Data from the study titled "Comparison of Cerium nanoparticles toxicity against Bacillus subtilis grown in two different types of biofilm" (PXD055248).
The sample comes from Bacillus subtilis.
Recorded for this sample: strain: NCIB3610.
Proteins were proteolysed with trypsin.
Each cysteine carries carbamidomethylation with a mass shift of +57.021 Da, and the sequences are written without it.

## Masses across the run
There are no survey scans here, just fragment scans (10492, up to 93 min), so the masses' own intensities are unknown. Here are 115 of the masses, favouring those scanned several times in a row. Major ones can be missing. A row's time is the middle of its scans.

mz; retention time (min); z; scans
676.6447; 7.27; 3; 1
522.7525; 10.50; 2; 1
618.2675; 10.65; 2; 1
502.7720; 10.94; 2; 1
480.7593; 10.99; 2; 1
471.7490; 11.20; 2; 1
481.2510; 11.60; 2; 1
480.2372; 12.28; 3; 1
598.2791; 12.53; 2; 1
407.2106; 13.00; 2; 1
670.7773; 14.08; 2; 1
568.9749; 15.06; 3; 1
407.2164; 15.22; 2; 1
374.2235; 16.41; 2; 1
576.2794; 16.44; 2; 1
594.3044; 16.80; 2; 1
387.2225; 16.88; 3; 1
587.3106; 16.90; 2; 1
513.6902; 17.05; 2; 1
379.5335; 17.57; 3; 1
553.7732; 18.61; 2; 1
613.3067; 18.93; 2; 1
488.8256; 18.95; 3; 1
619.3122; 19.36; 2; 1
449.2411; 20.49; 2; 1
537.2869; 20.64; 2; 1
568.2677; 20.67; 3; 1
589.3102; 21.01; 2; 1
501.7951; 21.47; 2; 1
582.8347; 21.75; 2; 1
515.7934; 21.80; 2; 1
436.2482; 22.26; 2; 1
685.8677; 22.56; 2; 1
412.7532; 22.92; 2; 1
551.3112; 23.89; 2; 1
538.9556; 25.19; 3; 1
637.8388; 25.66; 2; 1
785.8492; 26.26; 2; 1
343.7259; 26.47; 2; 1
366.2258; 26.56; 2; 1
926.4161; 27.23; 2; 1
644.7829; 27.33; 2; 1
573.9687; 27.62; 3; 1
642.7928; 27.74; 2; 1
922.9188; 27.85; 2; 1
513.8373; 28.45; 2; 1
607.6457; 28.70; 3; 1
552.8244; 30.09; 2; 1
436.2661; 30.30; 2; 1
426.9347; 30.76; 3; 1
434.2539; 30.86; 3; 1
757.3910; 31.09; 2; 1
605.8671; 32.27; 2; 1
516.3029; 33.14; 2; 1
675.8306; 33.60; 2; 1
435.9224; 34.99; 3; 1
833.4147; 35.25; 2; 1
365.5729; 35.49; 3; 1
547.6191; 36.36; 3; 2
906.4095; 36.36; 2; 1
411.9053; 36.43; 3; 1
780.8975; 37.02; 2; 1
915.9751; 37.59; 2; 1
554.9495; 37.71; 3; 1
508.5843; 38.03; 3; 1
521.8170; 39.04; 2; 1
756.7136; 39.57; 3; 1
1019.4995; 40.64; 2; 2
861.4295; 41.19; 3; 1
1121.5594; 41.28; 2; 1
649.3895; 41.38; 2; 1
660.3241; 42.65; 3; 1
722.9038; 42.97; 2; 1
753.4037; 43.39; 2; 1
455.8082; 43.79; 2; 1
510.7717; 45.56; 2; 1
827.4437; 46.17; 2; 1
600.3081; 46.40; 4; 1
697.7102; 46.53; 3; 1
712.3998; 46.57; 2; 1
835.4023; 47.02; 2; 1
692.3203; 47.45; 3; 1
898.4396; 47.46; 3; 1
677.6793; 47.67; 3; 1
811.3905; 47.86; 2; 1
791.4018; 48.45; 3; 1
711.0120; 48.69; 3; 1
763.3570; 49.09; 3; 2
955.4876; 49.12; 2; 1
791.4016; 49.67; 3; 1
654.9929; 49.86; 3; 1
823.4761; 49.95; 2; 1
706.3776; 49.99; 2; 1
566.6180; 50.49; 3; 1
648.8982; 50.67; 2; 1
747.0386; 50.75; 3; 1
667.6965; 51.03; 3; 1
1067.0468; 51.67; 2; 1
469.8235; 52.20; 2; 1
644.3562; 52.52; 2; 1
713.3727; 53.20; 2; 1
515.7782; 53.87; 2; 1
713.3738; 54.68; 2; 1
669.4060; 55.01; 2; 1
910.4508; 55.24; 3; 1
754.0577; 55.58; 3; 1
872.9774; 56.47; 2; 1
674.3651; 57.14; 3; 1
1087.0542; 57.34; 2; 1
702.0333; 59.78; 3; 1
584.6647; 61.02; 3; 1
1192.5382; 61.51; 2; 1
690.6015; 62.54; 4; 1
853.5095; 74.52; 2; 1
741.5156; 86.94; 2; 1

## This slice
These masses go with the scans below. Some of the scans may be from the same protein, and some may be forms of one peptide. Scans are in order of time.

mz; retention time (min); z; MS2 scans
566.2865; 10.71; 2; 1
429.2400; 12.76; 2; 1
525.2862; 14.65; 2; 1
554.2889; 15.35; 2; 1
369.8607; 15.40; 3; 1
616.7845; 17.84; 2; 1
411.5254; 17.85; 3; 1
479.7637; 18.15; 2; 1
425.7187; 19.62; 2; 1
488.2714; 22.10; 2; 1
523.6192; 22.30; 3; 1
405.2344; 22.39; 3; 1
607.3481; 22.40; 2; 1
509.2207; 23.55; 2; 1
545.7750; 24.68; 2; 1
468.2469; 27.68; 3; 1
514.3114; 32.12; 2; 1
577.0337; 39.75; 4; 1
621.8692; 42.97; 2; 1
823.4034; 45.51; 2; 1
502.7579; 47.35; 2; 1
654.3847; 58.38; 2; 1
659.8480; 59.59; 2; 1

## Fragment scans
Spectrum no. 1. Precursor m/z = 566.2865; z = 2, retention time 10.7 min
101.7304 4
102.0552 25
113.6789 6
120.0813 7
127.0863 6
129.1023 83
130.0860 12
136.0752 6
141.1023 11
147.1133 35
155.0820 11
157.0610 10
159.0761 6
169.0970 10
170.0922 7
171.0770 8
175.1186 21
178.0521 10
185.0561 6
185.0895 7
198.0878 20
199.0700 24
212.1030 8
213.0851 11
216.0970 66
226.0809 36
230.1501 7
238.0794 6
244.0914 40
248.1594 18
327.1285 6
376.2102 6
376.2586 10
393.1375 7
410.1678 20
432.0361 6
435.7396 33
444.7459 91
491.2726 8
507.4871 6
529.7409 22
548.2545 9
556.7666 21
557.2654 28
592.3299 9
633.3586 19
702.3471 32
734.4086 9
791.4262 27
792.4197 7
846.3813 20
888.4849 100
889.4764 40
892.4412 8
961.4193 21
Match: NEPGTGTVSAAK
Reliability: 90%
Also possible: none in contention
From: Uncharacterized sugar epimerase YhfK (yhfK, O07609)
Marked peaks: 147.1133 [y1] | 633.3586 [y7] | 734.4086 [y8] | 791.4262 [y9] | 888.4849 [y10] | 444.7459 [y10 2+] | 244.0914 [b2] | 129.1023 [y1-H2O] | 130.0860 [y1-NH3] | 435.7396 [y10-H2O 2+] | 226.0809 [b2-H2O] | 216.0970 [a2] | 127.0863 [int PG-CO] | 155.0820 [int PG] | 159.0761 [int GT] | 102.0552 [imm(E)]

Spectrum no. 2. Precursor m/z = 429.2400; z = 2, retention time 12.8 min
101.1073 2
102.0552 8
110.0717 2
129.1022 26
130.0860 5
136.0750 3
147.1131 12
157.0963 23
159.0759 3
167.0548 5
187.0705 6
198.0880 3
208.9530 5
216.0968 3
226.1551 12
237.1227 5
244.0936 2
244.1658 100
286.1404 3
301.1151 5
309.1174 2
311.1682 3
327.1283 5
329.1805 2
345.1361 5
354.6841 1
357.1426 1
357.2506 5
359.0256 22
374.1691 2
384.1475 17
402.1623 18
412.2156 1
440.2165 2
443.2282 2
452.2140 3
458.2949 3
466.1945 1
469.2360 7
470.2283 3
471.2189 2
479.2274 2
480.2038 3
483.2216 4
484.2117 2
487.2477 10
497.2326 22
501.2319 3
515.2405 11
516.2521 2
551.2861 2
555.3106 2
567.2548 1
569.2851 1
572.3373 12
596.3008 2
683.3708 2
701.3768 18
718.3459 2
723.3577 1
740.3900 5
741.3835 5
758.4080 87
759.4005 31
Match: VGENTIPK
Reliability: 99%
Also possible: none in contention
From: Cytochrome c oxidase subunit 2 (ctaC, P24011)
Marked peaks: 147.1131 [y1] | 244.1658 [y2] | 357.2506 [y3] | 458.2949 [y4] | 572.3373 [y5] | 701.3768 [y6] | 758.4080 [y7] | 157.0963 [b2] | 286.1404 [b3] | 501.2319 [b5] | 130.0860 [y1-NH3] | 226.1551 [y2-H2O] | 555.3106 [y5-NH3] | 683.3708 [y6-H2O] | 740.3900 [y7-H2O] | 741.3835 [y7-NH3] | 483.2216 [b5-H2O] | 484.2117 [b5-NH3] | 596.3008 [b6-H2O] | 129.1022 [a2] | 159.0759 [int GE-CO] | 187.0705 [int GE] | 198.0880 [int NT-H2O] | 216.0968 [int NT] | 244.0936 [int EN] | 301.1151 [int GEN] | 329.1805 [int NTI] | 402.1623 [int GENT] | 101.1073 [imm(K)] | 102.0552 [imm(E)]

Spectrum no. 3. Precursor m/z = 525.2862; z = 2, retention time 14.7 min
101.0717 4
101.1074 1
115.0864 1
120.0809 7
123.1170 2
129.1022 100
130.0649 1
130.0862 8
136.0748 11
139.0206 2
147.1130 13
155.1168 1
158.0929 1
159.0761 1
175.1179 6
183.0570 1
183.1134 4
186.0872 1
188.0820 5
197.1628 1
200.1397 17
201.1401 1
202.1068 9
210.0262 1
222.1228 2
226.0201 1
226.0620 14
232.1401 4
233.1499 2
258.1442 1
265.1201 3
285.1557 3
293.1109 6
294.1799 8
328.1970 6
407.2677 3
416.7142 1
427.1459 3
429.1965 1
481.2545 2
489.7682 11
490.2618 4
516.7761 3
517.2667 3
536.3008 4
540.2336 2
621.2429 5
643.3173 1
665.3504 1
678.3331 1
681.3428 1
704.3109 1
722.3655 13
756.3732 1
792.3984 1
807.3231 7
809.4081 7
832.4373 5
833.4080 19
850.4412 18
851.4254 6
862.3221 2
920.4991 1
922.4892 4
Match: AKQGEELFK
Reliability: 99%
Also possible: none in contention
From: Cytochrome c oxidase subunit 2 (ctaC, P24011)
Marked peaks: 147.1130 [y1] | 294.1799 [y2] | 407.2677 [y3] | 536.3008 [y4] | 665.3504 [y5] | 722.3655 [y6] | 850.4412 [y7] | 489.7682 [y8 2+] | 200.1397 [b2] | 328.1970 [b3] | 643.3173 [b6] | 129.1022 [y1-H2O] | 130.0862 [y1-NH3] | 833.4080 [y7-NH3] | 416.7142 [y7-H2O 2+] | 481.2545 [y8-NH3 2+] | 183.1134 [b2-NH3] | 516.7761 [p-NH3 2+] | 429.1965 [int GEEL] | 101.0717 [imm(Q)] | 101.1074 [imm(K)] | 120.0809 [imm(F)]

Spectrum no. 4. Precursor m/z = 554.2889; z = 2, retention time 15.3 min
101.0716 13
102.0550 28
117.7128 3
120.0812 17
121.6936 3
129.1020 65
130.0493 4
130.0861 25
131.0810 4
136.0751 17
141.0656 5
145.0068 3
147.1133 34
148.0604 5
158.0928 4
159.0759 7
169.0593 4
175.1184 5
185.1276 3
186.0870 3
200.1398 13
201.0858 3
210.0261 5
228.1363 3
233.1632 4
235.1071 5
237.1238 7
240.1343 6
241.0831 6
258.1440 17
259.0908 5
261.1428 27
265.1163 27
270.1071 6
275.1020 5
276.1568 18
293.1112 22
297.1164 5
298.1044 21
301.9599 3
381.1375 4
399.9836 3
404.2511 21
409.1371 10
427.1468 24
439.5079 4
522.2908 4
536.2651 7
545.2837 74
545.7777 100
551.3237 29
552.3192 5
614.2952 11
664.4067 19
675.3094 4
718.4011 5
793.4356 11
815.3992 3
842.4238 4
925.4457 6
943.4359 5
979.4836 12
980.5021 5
Match: QGEELFKEK
Reliability: 99%
Also possible: none in contention
From: Cytochrome c oxidase subunit 2 (ctaC, P24011)
Marked peaks: 147.1133 [y1] | 276.1568 [y2] | 404.2511 [y3] | 551.3237 [y4] | 664.4067 [y5] | 793.4356 [y6] | 186.0870 [b2] | 129.1020 [y1-H2O] | 130.0861 [y1-NH3] | 258.1440 [y2-H2O] | 169.0593 [b2-NH3] | 297.1164 [b3-H2O] | 298.1044 [b3-NH3] | 427.1468 [b4-NH3] | 815.3992 [b7-NH3] | 101.0716 [a1] | 158.0928 [a2] | 545.2837 [p-H2O 2+] | 545.7777 [p-NH3 2+] | 241.0831 [int EE-H2O] | 259.0908 [int EE] | 102.0550 [imm(E)] | 120.0812 [imm(F)]

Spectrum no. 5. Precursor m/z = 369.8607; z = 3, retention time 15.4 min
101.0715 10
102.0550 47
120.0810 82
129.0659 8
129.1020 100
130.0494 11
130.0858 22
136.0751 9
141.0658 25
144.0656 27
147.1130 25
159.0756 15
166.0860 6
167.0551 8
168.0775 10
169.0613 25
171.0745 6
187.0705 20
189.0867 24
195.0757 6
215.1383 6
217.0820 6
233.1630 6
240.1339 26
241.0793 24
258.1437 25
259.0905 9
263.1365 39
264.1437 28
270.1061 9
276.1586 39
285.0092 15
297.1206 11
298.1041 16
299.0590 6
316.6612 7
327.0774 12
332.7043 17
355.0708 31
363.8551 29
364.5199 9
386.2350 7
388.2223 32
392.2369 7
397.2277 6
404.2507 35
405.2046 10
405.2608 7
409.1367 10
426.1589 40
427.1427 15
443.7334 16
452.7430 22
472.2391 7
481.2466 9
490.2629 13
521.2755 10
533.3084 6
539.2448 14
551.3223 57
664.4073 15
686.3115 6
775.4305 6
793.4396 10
The same neutral mass as scan 4, at another charge and at about the same time. Shared peaks include that scan's y1, y2, y3, y4, y5 and y6.
Match: QGEELFKEK
Reliability: 99%
Also possible: none in contention
From: Cytochrome c oxidase subunit 2 (ctaC, P24011)
Marked peaks: 147.1130 [y1] | 276.1586 [y2] | 404.2507 [y3] | 551.3223 [y4] | 664.4073 [y5] | 332.7043 [y5 2+] | 793.4396 [y6] | 397.2277 [y6 2+] | 490.2629 [y8 2+] | 129.1020 [y1-H2O] | 130.0858 [y1-NH3] | 258.1437 [y2-H2O] | 386.2350 [y3-H2O] | 533.3084 [y4-H2O] | 775.4305 [y6-H2O] | 388.2223 [y6-H2O 2+] | 452.7430 [y7-H2O 2+] | 481.2466 [y8-H2O 2+] | 168.0775 [b2-H2O] | 169.0613 [b2-NH3] | 297.1206 [b3-H2O] | 298.1041 [b3-NH3] | 426.1589 [b4-H2O] | 427.1427 [b4-NH3] | 539.2448 [b5-H2O] | 686.3115 [b6-H2O] | 101.0715 [a1] | 363.8551 [p-H2O 3+] | 159.0756 [int GE-CO] | 187.0705 [int GE] | 102.0550 [imm(E)] | 120.0810 [imm(F)]

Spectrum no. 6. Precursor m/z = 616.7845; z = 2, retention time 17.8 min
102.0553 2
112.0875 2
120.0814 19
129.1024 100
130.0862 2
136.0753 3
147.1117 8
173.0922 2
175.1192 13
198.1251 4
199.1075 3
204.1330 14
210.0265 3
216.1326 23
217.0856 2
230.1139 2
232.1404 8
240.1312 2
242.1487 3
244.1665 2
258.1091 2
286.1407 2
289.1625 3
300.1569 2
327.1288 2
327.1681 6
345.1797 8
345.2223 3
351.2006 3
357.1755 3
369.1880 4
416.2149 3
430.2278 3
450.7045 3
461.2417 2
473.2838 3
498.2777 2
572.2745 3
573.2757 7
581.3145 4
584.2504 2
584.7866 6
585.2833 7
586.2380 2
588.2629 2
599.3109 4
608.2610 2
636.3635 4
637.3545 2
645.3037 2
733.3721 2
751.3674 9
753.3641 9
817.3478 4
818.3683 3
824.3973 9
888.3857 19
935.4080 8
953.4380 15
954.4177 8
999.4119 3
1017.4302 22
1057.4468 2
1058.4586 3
Match: SKEAGDM(ox)FFGK
Reliability: 99%
Also possible: none in contention
From: Cytochrome c oxidase subunit 2 (ctaC, P24011)
Marked peaks: 147.1117 [y1] | 204.1330 [y2] | 351.2006 [y3] | 498.2777 [y4] | 645.3037 [y5] | 817.3478 [y7] | 888.3857 [y8] | 1017.4302 [y9] | 573.2757 [y10 2+] | 216.1326 [b2] | 345.1797 [b3] | 416.2149 [b4] | 588.2629 [b6] | 129.1024 [y1-H2O] | 130.0862 [y1-NH3] | 953.4380 [y9-CH4SO] | 999.4119 [y9-H2O] | 198.1251 [b2-H2O] | 199.1075 [b2-NH3] | 327.1681 [b3-H2O] | 818.3683 [b8-CH4SO] | 584.7866 [p-CH4SO 2+] | 608.2610 [p-NH3 2+] | 258.1091 [int EAG] | 102.0553 [imm(E)] | 120.0814 [imm(F)] | 585.2833 [p-CH4SO 2+ isotope]

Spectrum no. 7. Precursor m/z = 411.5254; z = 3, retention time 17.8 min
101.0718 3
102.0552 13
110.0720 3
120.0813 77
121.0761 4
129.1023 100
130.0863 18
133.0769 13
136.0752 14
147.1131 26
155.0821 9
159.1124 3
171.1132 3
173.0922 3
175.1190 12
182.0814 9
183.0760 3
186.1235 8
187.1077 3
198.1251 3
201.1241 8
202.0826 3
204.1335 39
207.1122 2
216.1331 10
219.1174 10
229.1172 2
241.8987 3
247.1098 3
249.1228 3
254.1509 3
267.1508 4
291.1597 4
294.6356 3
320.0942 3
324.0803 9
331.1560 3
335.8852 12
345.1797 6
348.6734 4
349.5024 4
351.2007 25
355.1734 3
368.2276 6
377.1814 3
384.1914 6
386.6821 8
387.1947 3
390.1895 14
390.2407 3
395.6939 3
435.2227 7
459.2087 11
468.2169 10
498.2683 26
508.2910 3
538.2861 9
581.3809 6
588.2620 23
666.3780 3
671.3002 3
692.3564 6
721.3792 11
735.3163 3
The same neutral mass as scan 6, in a different charge state and at about the same time. Shared peaks include scan 6's b2, b3, b6, y1, y2, y3 and y4.
Match: SKEAGDM(ox)FFGK
Reliability: 99%
Also possible: none in contention
From: Cytochrome c oxidase subunit 2 (ctaC, P24011)
Marked peaks: 147.1131 [y1] | 204.1335 [y2] | 351.2007 [y3] | 498.2683 [y4] | 216.1331 [b2] | 345.1797 [b3] | 173.0922 [b3 2+] | 588.2620 [b6] | 294.6356 [b6 2+] | 129.1023 [y1-H2O] | 130.0863 [y1-NH3] | 186.1235 [y2-H2O] | 187.1077 [y2-NH3] | 198.1251 [b2-H2O] | 671.3002 [b7-CH4SO] | 390.1895 [p-CH4SO 3+] | 102.0552 [imm(E)] | 120.0813 [imm(F)]

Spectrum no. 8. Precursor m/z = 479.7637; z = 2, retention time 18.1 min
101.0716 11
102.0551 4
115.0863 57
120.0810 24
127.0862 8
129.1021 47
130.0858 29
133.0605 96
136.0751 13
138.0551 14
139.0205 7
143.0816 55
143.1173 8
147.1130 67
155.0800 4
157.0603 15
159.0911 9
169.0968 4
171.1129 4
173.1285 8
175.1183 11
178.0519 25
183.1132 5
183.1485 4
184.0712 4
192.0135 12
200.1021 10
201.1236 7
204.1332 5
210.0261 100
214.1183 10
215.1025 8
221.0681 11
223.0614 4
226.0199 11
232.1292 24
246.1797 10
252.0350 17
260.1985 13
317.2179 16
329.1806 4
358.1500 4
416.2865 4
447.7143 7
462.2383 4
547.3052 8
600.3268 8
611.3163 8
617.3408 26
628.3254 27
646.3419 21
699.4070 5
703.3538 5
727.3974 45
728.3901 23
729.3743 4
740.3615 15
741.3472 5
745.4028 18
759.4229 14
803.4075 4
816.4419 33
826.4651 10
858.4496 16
Match: KAEDALVVN
Reliability: 95%
Also possible: none in contention
From: Cytochrome c oxidase subunit 2 (ctaC, P24011)
Marked peaks: 133.0605 [y1] | 232.1292 [y2] | 329.1806 [b3] | 628.3254 [b6] | 727.3974 [b7] | 826.4651 [b8] | 214.1183 [y2-H2O] | 215.1025 [y2-NH3] | 183.1132 [b2-NH3] | 699.4070 [a7] | 102.0551 [imm(E)]

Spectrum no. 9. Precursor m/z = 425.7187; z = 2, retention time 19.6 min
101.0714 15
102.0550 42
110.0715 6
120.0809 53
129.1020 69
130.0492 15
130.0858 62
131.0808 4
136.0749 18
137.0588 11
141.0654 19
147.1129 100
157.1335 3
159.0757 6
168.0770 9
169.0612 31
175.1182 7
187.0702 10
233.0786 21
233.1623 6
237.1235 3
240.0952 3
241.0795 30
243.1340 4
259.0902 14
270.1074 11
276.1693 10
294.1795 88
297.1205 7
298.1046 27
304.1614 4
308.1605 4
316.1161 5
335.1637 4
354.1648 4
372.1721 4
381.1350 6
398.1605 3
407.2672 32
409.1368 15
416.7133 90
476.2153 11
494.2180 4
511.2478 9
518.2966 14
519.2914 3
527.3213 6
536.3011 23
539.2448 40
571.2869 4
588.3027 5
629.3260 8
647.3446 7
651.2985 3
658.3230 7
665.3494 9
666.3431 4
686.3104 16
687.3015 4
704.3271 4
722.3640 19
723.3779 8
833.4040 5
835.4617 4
Against scan 3, the neutral mass is about 199.13 Da lighter. Shared peaks include that scan's y1, y2, y3, y4, y5 and y6.
Match: QGEELFK
Reliability: 99%
Also possible: none in contention
From: Cytochrome c oxidase subunit 2 (ctaC, P24011)
Marked peaks: 147.1129 [y1] | 294.1795 [y2] | 407.2672 [y3] | 536.3011 [y4] | 665.3494 [y5] | 722.3640 [y6] | 704.3271 [b6] | 129.1020 [y1-H2O] | 130.0858 [y1-NH3] | 276.1693 [y2-H2O] | 518.2966 [y4-H2O] | 519.2914 [y4-NH3] | 647.3446 [y5-H2O] | 168.0770 [b2-H2O] | 169.0612 [b2-NH3] | 297.1205 [b3-H2O] | 298.1046 [b3-NH3] | 539.2448 [b5-H2O] | 686.3104 [b6-H2O] | 687.3015 [b6-NH3] | 101.0714 [a1] | 416.7133 [p-H2O 2+] | 159.0757 [int GE-CO] | 187.0702 [int GE] | 241.0795 [int EE-H2O] | 243.1340 [int EL] | 259.0902 [int EE] | 316.1161 [int GEE] | 102.0550 [imm(E)] | 120.0809 [imm(F)]

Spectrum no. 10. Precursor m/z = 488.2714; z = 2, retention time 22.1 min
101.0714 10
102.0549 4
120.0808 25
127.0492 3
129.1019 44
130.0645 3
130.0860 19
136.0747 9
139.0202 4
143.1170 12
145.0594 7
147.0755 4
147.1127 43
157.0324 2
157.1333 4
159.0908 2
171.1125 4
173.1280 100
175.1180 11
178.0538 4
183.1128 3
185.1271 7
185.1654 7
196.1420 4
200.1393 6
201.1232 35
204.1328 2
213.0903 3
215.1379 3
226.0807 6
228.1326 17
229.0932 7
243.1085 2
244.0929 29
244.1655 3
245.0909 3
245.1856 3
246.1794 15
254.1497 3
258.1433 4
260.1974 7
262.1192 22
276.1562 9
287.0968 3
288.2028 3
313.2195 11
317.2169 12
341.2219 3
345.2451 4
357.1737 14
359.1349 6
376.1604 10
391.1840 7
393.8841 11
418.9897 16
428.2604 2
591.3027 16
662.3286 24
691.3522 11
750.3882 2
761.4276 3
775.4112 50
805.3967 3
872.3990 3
Match: TVIASLDEK
Reliability: 99%
Also possible: none in contention
From: Uncharacterized sugar epimerase YhfK (yhfK, O07609)
Marked peaks: 147.1127 [y1] | 276.1562 [y2] | 391.1840 [y3] | 591.3027 [y5] | 662.3286 [y6] | 775.4112 [y7] | 201.1232 [b2] | 129.1019 [y1-H2O] | 130.0860 [y1-NH3] | 258.1433 [y2-H2O] | 183.1128 [b2-H2O] | 173.1280 [a2] | 157.1333 [int IA-CO] | 185.1271 [int IA] | 102.0549 [imm(E)]

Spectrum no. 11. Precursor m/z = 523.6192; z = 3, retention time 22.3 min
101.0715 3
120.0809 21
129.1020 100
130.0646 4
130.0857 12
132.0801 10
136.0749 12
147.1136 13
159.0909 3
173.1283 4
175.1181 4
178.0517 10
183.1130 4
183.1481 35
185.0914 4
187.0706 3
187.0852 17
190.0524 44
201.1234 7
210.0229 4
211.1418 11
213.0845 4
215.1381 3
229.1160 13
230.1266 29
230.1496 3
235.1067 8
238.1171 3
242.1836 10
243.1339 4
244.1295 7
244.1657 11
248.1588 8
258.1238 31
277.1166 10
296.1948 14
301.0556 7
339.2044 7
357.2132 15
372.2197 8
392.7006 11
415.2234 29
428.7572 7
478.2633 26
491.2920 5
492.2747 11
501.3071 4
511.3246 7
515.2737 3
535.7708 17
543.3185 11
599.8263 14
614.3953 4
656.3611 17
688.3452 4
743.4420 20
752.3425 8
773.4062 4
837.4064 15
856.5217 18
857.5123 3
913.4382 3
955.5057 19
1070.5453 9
Match: AWLKDPDSIKPGNK
Reliability: 99%
Also possible: none in contention
From: Cytochrome c oxidase subunit 2 (ctaC, P24011)
Marked peaks: 147.1136 [y1] | 415.2234 [y4] | 543.3185 [y5] | 743.4420 [y7] | 372.2197 [y7 2+] | 955.5057 [y9] | 478.2633 [y9 2+] | 1070.5453 [y10] | 535.7708 [y10 2+] | 599.8263 [y11 2+] | 656.3611 [y12 2+] | 258.1238 [b2] | 913.4382 [b8] | 129.1020 [y1-H2O] | 130.0857 [y1-NH3] | 244.1295 [y2-NH3] | 230.1266 [a2] | 357.2132 [int LKD] | 159.0909 [imm(W)]

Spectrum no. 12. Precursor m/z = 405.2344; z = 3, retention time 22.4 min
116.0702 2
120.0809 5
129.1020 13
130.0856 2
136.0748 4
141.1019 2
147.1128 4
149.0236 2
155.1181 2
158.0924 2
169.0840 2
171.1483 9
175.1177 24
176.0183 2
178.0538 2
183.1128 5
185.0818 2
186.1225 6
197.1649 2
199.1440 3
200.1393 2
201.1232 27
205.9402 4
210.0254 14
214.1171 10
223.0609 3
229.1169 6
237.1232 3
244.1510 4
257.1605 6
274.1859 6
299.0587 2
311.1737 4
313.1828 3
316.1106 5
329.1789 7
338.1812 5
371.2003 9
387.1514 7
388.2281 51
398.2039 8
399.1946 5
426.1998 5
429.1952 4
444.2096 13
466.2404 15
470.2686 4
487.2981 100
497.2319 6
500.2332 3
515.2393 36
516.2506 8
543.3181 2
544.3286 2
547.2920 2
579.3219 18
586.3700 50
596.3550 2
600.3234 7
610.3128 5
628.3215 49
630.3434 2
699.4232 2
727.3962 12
Against scan 8, the neutral mass is about 255.17 Da heavier. The peaks in common include scan 8's b3, b6 and b7. Moved by the same mass: that scan's y1 to 388.2281 (y3 here), y2 to 487.2981 (y4 here).
Match: KAEDALVVNVR
Reliability: 99%
Also possible: none in contention
From: Cytochrome c oxidase subunit 2 (ctaC, P24011)
Marked peaks: 175.1177 [y1] | 274.1859 [y2] | 388.2281 [y3] | 487.2981 [y4] | 244.1510 [y4 2+] | 586.3700 [y5] | 200.1393 [b2] | 329.1789 [b3] | 444.2096 [b4] | 515.2393 [b5] | 628.3215 [b6] | 727.3962 [b7] | 158.0924 [y1-NH3] | 257.1605 [y2-NH3] | 371.2003 [y3-NH3] | 470.2686 [y4-NH3] | 183.1128 [b2-NH3] | 311.1737 [b3-H2O] | 426.1998 [b4-H2O] | 497.2319 [b5-H2O] | 610.3128 [b6-H2O] | 171.1483 [int VV-CO] | 186.1225 [int VN-CO] | 199.1440 [int VV] | 214.1171 [int VN] | 313.1828 [int VVN] | 316.1106 [int AED] | 387.1514 [int AEDA] | 429.1952 [int EDAL]

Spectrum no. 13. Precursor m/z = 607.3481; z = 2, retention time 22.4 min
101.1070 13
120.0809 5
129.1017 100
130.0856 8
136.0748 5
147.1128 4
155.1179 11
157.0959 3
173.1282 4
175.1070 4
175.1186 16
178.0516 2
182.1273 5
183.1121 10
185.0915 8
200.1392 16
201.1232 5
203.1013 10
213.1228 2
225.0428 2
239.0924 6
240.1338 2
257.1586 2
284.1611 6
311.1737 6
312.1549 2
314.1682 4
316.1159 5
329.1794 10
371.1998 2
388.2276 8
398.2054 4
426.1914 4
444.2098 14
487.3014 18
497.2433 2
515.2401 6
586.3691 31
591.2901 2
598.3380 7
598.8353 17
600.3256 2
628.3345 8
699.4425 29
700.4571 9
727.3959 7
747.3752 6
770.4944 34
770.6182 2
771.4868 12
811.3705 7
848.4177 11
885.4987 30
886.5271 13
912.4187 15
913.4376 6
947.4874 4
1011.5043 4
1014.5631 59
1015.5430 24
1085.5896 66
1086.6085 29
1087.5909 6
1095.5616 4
The same neutral mass as scan 12, at another charge and at about the same time. Recurring here: scan 12's b4, b5, b6, b7, y1, y3, y4 and y5.
Match: KAEDALVVNVR
Reliability: 99%
Also possible: none in contention
From: Cytochrome c oxidase subunit 2 (ctaC, P24011)
Marked peaks: 175.1186 [y1] | 388.2276 [y3] | 487.3014 [y4] | 586.3691 [y5] | 699.4425 [y6] | 770.4944 [y7] | 885.4987 [y8] | 1014.5631 [y9] | 1085.5896 [y10] | 200.1392 [b2] | 329.1794 [b3] | 444.2098 [b4] | 515.2401 [b5] | 628.3345 [b6] | 727.3959 [b7] | 257.1586 [y2-NH3] | 371.1998 [y3-NH3] | 182.1273 [b2-H2O] | 183.1121 [b2-NH3] | 311.1737 [b3-H2O] | 312.1549 [b3-NH3] | 426.1914 [b4-H2O] | 497.2433 [b5-H2O] | 101.1070 [a1] | 598.3380 [p-H2O 2+] | 598.8353 [p-NH3 2+] | 316.1159 [int AED]

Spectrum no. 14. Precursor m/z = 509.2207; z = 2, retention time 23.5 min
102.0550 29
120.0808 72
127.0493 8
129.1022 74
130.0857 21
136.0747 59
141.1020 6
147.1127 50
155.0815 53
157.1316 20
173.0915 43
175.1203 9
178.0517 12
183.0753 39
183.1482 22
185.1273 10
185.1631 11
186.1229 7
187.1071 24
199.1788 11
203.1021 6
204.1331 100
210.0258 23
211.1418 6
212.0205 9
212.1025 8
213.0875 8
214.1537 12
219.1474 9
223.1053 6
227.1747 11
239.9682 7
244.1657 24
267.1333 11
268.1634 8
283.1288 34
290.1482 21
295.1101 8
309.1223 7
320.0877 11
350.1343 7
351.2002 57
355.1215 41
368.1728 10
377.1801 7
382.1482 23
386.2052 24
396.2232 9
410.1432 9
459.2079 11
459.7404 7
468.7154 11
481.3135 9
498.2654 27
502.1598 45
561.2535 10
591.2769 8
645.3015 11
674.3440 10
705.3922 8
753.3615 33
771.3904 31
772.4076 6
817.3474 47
Compared with scan 7, this peptide measures about 215.13 Da lighter. Shared peaks include that scan's y1, y2, y3 and y4.
Match: EAGDM(ox)FFGK
Reliability: 99%
Also possible: none in contention
From: Cytochrome c oxidase subunit 2 (ctaC, P24011)
Marked peaks: 147.1127 [y1] | 204.1331 [y2] | 351.2002 [y3] | 498.2654 [y4] | 645.3015 [y5] | 817.3474 [y7] | 129.1022 [y1-H2O] | 130.0857 [y1-NH3] | 186.1229 [y2-H2O] | 187.1071 [y2-NH3] | 183.0753 [b2-H2O] | 355.1215 [b4-H2O] | 502.1598 [b5-H2O] | 102.0550 [a1] | 173.0915 [a2] | 295.1101 [int M(ox)F] | 320.0877 [int GDM(ox)] | 120.0808 [imm(F)]

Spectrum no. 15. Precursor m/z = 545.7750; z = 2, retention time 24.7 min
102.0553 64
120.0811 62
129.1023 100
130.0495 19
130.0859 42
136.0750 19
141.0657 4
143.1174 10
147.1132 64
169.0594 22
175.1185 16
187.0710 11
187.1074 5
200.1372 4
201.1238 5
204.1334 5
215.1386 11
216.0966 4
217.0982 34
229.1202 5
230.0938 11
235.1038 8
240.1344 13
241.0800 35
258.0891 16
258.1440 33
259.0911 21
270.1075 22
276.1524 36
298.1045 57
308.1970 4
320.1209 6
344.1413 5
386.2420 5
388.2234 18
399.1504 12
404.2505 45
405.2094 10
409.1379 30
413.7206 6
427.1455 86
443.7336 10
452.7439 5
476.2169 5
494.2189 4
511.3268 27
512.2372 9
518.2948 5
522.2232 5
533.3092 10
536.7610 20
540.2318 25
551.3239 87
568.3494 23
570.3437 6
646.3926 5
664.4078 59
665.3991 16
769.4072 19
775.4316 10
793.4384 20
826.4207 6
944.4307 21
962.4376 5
Compared with scan 5, this peptide measures about 17.02 Da lighter. The peaks in common include scan 5's y1, y2, y3, y4, y5 and y6.
Match: (pyro)-QGEELFKEK
Reliability: 99%
Also possible: none in contention
From: Cytochrome c oxidase subunit 2 (ctaC, P24011)
Marked peaks: 147.1132 [y1] | 276.1524 [y2] | 404.2505 [y3] | 551.3239 [y4] | 664.4078 [y5] | 793.4384 [y6] | 169.0594 [b2] | 298.1045 [b3] | 427.1455 [b4] | 540.2318 [b5] | 944.4307 [b8] | 129.1023 [y1-H2O] | 130.0859 [y1-NH3] | 258.1440 [y2-H2O] | 386.2420 [y3-H2O] | 533.3092 [y4-H2O] | 646.3926 [y5-H2O] | 775.4316 [y6-H2O] | 388.2234 [y6-H2O 2+] | 452.7439 [y7-H2O 2+] | 409.1379 [b4-H2O] | 522.2232 [b5-H2O] | 141.0657 [a2] | 270.1075 [a3] | 399.1504 [a4] | 512.2372 [a5] | 536.7610 [p-H2O 2+] | 187.0710 [int GE] | 241.0800 [int EE-H2O] | 259.0911 [int EE] | 518.2948 [int ELFK] | 102.0553 [imm(E)] | 120.0811 [imm(F)]

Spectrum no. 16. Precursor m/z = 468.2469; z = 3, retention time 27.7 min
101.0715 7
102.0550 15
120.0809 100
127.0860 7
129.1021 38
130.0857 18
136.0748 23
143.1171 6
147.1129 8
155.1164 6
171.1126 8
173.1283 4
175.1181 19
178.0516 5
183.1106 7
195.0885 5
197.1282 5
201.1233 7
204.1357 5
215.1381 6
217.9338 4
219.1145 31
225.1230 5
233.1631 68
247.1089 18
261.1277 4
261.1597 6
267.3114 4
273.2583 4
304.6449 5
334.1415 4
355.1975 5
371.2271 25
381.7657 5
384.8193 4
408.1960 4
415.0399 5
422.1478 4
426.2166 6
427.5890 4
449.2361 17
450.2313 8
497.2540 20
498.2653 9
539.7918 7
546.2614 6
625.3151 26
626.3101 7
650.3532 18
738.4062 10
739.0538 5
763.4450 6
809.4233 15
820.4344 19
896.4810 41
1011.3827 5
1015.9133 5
Match: FIM(ox)VSALQAHNR
Reliability: 99%
Also possible: none in contention
From: Uncharacterized sugar epimerase YhfK (yhfK, O07609)
Marked peaks: 175.1181 [y1] | 426.2166 [y3] | 497.2540 [y4] | 625.3151 [y5] | 738.4062 [y6] | 809.4233 [y7] | 896.4810 [y8] | 498.2653 [y9 2+] | 261.1597 [b2] | 408.1960 [b3] | 304.6449 [y5-NH3 2+] | 233.1631 [a2] | 219.1145 [int M(ox)V-CO] | 247.1089 [int M(ox)V] | 261.1277 [int IM(ox)] | 334.1415 [int M(ox)VS] | 371.2271 [int VSAL] | 101.0715 [imm(Q)] | 120.0809 [imm(F)]

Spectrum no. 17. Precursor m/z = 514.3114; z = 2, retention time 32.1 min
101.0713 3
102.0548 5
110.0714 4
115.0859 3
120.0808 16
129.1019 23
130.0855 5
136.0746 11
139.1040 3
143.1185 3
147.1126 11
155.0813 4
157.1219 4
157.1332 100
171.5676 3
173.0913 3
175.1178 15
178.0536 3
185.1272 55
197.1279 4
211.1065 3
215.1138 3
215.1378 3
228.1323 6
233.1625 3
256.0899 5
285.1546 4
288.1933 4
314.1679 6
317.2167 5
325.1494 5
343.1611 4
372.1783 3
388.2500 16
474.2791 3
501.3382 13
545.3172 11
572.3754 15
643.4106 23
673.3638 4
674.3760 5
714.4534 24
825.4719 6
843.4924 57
Match: AIEAAAIAGIK
Reliability: 99%
Also possible: none in contention
From: Uncharacterized sugar epimerase YhfK (yhfK, O07609)
Marked peaks: 147.1126 [y1] | 317.2167 [y3] | 388.2500 [y4] | 501.3382 [y5] | 572.3754 [y6] | 643.4106 [y7] | 714.4534 [y8] | 843.4924 [y9] | 185.1272 [b2] | 314.1679 [b3] | 129.1019 [y1-H2O] | 130.0855 [y1-NH3] | 825.4719 [y9-H2O] | 157.1332 [a2] | 343.1611 [int EAAA] | 102.0548 [imm(E)]

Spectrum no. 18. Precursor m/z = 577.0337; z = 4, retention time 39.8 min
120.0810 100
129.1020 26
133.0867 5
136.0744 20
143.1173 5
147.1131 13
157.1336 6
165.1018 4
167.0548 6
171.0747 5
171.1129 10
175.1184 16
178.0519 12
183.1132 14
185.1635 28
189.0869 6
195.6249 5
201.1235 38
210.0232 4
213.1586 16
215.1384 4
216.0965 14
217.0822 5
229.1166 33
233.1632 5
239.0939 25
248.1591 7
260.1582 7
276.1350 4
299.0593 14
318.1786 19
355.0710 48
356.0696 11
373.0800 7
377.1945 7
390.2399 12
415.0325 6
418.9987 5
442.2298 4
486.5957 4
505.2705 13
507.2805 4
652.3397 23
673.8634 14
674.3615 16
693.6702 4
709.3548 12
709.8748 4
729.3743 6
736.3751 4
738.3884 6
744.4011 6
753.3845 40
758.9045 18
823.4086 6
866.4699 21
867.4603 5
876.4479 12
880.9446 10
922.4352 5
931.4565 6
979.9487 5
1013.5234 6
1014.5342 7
Match: LDTNTDNENKFFLTFDSKR
Reliability: 99%
Also possible: none in contention
From: Cytochrome c oxidase subunit 2 (ctaC, P24011)
Marked peaks: 175.1184 [y1] | 390.2399 [y3] | 195.6249 [y3 2+] | 505.2705 [y4] | 652.3397 [y5] | 753.3845 [y6] | 377.1945 [y6 2+] | 866.4699 [y7] | 1013.5234 [y8] | 507.2805 [y8 2+] | 823.4086 [y13 2+] | 880.9446 [y14 2+] | 931.4565 [y15 2+] | 229.1166 [b2] | 736.3751 [y6-NH3] | 922.4352 [y15-H2O 2+] | 979.9487 [y16-NH3 2+] | 201.1235 [a2] | 189.0869 [int DT-CO] | 215.1384 [int LT] | 216.0965 [int TN] | 217.0822 [int DT] | 120.0810 [imm(F)] | 1014.5342 [y8 isotope]

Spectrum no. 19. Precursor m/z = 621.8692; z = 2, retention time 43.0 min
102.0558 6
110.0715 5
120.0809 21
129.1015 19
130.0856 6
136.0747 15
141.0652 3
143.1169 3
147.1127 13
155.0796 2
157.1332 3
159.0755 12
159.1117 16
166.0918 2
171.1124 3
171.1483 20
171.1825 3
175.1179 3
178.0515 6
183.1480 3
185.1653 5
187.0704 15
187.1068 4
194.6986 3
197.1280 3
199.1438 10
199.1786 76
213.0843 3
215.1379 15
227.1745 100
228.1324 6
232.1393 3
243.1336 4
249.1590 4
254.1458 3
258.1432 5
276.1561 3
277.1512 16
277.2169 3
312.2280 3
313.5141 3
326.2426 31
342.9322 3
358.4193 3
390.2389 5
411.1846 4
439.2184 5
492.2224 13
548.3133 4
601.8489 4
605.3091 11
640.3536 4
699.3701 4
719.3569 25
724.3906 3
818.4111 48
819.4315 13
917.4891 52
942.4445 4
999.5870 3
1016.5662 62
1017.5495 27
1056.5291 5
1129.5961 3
Match: LLVVVNLSEEK
Reliability: 99%
Also possible: none in contention
From: Oligo-1,6-glucosidase 1 (malL, O06994)
Marked peaks: 147.1127 [y1] | 276.1561 [y2] | 492.2224 [y4] | 605.3091 [y5] | 719.3569 [y6] | 818.4111 [y7] | 917.4891 [y8] | 1016.5662 [y9] | 227.1745 [b2] | 326.2426 [b3] | 129.1015 [y1-H2O] | 130.0856 [y1-NH3] | 258.1432 [y2-H2O] | 199.1786 [a2] | 171.1483 [int VV-CO] | 199.1438 [int VV] | 228.1324 [int NL] | 312.2280 [int LVV] | 102.0558 [imm(E)]

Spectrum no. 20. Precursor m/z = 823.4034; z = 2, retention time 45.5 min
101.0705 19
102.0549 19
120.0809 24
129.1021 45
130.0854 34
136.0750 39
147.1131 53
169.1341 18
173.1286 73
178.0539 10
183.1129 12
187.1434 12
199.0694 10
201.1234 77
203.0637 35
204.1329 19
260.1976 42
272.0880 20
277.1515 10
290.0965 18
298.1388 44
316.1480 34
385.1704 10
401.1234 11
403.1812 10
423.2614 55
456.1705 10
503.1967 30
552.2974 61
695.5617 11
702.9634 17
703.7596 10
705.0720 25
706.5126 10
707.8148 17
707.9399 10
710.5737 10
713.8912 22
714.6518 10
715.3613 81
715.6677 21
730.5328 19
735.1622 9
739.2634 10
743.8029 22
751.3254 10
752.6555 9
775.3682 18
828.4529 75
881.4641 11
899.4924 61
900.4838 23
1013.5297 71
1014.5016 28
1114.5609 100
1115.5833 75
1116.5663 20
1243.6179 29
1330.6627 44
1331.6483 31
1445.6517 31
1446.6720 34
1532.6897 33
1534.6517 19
Match: LSDSETNALYEYLK
Reliability: 99%
Also possible: none in contention
From: Cytochrome c oxidase subunit 2 (ctaC, P24011)
Marked peaks: 147.1131 [y1] | 260.1976 [y2] | 423.2614 [y3] | 552.2974 [y4] | 715.3613 [y5] | 828.4529 [y6] | 899.4924 [y7] | 1013.5297 [y8] | 1114.5609 [y9] | 1243.6179 [y10] | 1330.6627 [y11] | 1445.6517 [y12] | 1532.6897 [y13] | 201.1234 [b2] | 316.1480 [b3] | 403.1812 [b4] | 129.1021 [y1-H2O] | 130.0854 [y1-NH3] | 881.4641 [y7-H2O] | 183.1129 [b2-H2O] | 298.1388 [b3-H2O] | 385.1704 [b4-H2O] | 173.1286 [a2] | 272.0880 [int SDS-H2O] | 290.0965 [int SDS] | 102.0549 [imm(E)] | 136.0750 [imm(Y)]

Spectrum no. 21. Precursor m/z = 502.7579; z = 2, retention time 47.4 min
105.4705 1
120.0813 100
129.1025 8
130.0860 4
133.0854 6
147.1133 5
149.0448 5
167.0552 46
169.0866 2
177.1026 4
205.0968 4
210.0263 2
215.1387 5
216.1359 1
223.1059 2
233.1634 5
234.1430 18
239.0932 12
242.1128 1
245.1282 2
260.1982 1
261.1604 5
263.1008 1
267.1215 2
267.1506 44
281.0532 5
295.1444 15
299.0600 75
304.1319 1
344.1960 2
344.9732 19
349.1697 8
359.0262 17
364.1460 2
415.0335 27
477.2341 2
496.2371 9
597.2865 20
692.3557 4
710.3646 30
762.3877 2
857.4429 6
Match: FFLTFDSK
Reliability: 99%
Also possible: none in contention
From: Cytochrome c oxidase subunit 2 (ctaC, P24011)
Marked peaks: 147.1133 [y1] | 234.1430 [y2] | 349.1697 [y3] | 496.2371 [y4] | 597.2865 [y5] | 710.3646 [y6] | 857.4429 [y7] | 295.1444 [b2] | 129.1025 [y1-H2O] | 130.0860 [y1-NH3] | 216.1359 [y2-H2O] | 692.3557 [y6-H2O] | 267.1506 [a2] | 215.1387 [int LT] | 233.1634 [int FL-CO] | 261.1604 [int FL] | 263.1008 [int FD] | 364.1460 [int TFD] | 477.2341 [int LTFD] | 120.0813 [imm(F)]

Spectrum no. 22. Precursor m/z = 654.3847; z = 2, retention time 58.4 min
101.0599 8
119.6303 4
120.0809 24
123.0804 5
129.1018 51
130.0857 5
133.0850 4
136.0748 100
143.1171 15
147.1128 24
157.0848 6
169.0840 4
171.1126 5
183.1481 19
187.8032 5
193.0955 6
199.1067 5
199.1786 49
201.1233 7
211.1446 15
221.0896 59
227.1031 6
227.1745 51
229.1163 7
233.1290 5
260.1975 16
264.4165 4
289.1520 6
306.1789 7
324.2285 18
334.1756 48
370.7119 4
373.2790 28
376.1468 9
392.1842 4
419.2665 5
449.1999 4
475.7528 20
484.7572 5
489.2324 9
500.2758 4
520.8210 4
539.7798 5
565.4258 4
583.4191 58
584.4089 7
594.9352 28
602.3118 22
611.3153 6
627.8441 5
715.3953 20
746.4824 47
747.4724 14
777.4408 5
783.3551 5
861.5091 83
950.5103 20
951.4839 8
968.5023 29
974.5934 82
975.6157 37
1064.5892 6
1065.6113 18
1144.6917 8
Match: YGIIDYPILLK
Reliability: 99%
Also possible: none in contention
From: SPbeta prophage-derived uncharacterized protein YokE (yokE, O32002)
Marked peaks: 147.1128 [y1] | 260.1975 [y2] | 373.2790 [y3] | 583.4191 [y5] | 746.4824 [y6] | 861.5091 [y7] | 974.5934 [y8] | 1144.6917 [y10] | 221.0896 [b2] | 334.1756 [b3] | 129.1018 [y1-H2O] | 130.0857 [y1-NH3] | 193.0955 [a2] | 306.1789 [a3] | 143.1171 [int GI-CO] | 171.1126 [int GI] | 183.1481 [int PI-CO] | 199.1786 [int II-CO] | 201.1233 [int ID-CO] | 211.1446 [int PI] | 227.1745 [int II] | 229.1163 [int ID] | 324.2285 [int PIL] | 392.1842 [int IDY] | 489.2324 [int IDYP] | 136.0748 [imm(Y)]

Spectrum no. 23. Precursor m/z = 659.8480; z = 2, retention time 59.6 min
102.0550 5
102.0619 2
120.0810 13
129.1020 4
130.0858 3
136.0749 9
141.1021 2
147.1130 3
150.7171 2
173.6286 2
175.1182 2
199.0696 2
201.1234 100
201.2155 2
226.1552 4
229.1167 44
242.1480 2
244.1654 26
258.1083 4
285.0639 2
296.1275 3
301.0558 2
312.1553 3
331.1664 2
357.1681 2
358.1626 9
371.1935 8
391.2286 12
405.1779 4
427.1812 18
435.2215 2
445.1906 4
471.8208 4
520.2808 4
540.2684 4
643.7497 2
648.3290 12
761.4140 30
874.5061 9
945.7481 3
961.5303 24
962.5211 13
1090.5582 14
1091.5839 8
Match: DLESIIQEFPK
Reliability: 99%
Also possible: none in contention
From: SPbeta prophage-derived uncharacterized protein YokE (yokE, O32002)
Marked peaks: 147.1130 [y1] | 244.1654 [y2] | 391.2286 [y3] | 520.2808 [y4] | 648.3290 [y5] | 761.4140 [y6] | 874.5061 [y7] | 961.5303 [y8] | 1090.5582 [y9] | 229.1167 [b2] | 358.1626 [b3] | 445.1906 [b4] | 129.1020 [y1-H2O] | 130.0858 [y1-NH3] | 226.1552 [y2-H2O] | 427.1812 [b4-H2O] | 540.2684 [b5-H2O] | 201.1234 [a2] | 242.1480 [int IQ] | 258.1083 [int QE] | 371.1935 [int IQE] | 405.1779 [int QEF] | 102.0550 [imm(E)] | 120.0810 [imm(F)]

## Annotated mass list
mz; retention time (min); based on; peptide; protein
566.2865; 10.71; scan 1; NEPGTGTVSAAK; yhfK
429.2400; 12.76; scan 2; VGENTIPK; ctaC
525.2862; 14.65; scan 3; AKQGEELFK; ctaC
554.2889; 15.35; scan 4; QGEELFKEK; ctaC
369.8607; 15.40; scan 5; QGEELFKEK; ctaC
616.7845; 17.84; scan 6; SKEAGDM(ox)FFGK; ctaC
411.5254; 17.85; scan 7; SKEAGDM(ox)FFGK; ctaC
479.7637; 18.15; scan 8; KAEDALVVN; ctaC
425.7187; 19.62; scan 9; QGEELFK; ctaC
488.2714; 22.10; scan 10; TVIASLDEK; yhfK
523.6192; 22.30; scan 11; AWLKDPDSIKPGNK; ctaC
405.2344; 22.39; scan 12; KAEDALVVNVR; ctaC
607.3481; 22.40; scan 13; KAEDALVVNVR; ctaC
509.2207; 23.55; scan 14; EAGDM(ox)FFGK; ctaC
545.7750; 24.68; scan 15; (pyro)-QGEELFKEK; ctaC
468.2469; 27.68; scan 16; FIM(ox)VSALQAHNR; yhfK
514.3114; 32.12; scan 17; AIEAAAIAGIK; yhfK
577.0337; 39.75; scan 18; LDTNTDNENKFFLTFDSKR; ctaC
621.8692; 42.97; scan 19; LLVVVNLSEEK; malL
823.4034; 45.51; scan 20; LSDSETNALYEYLK; ctaC
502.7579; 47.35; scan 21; FFLTFDSK; ctaC
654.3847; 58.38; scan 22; YGIIDYPILLK; yokE
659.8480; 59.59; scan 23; DLESIIQEFPK; yokE

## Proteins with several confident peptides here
- Scans 1, 10, 16 and 17: 4 peptides of Uncharacterized sugar epimerase YhfK (yhfK, O07609). These scans cover residues 96-106, 108-119, 157-168 and 183-191 of its 214 residues.
- Scans 2, 3, 4, 5, 6, 7, 8, 9, 11, 12, 13, 14, 15, 18, 20 and 21: 12 peptides of Cytochrome c oxidase subunit 2 (ctaC, P24011). These scans cover residues 73-80, 126-136, 187-216, 259-269, 315-328 and 336-349 of its 356 residues.
- Scans 22 and 23: 2 peptides of SPbeta prophage-derived uncharacterized protein YokE (yokE, O32002). These scans cover residues 12-33 of its 160 residues.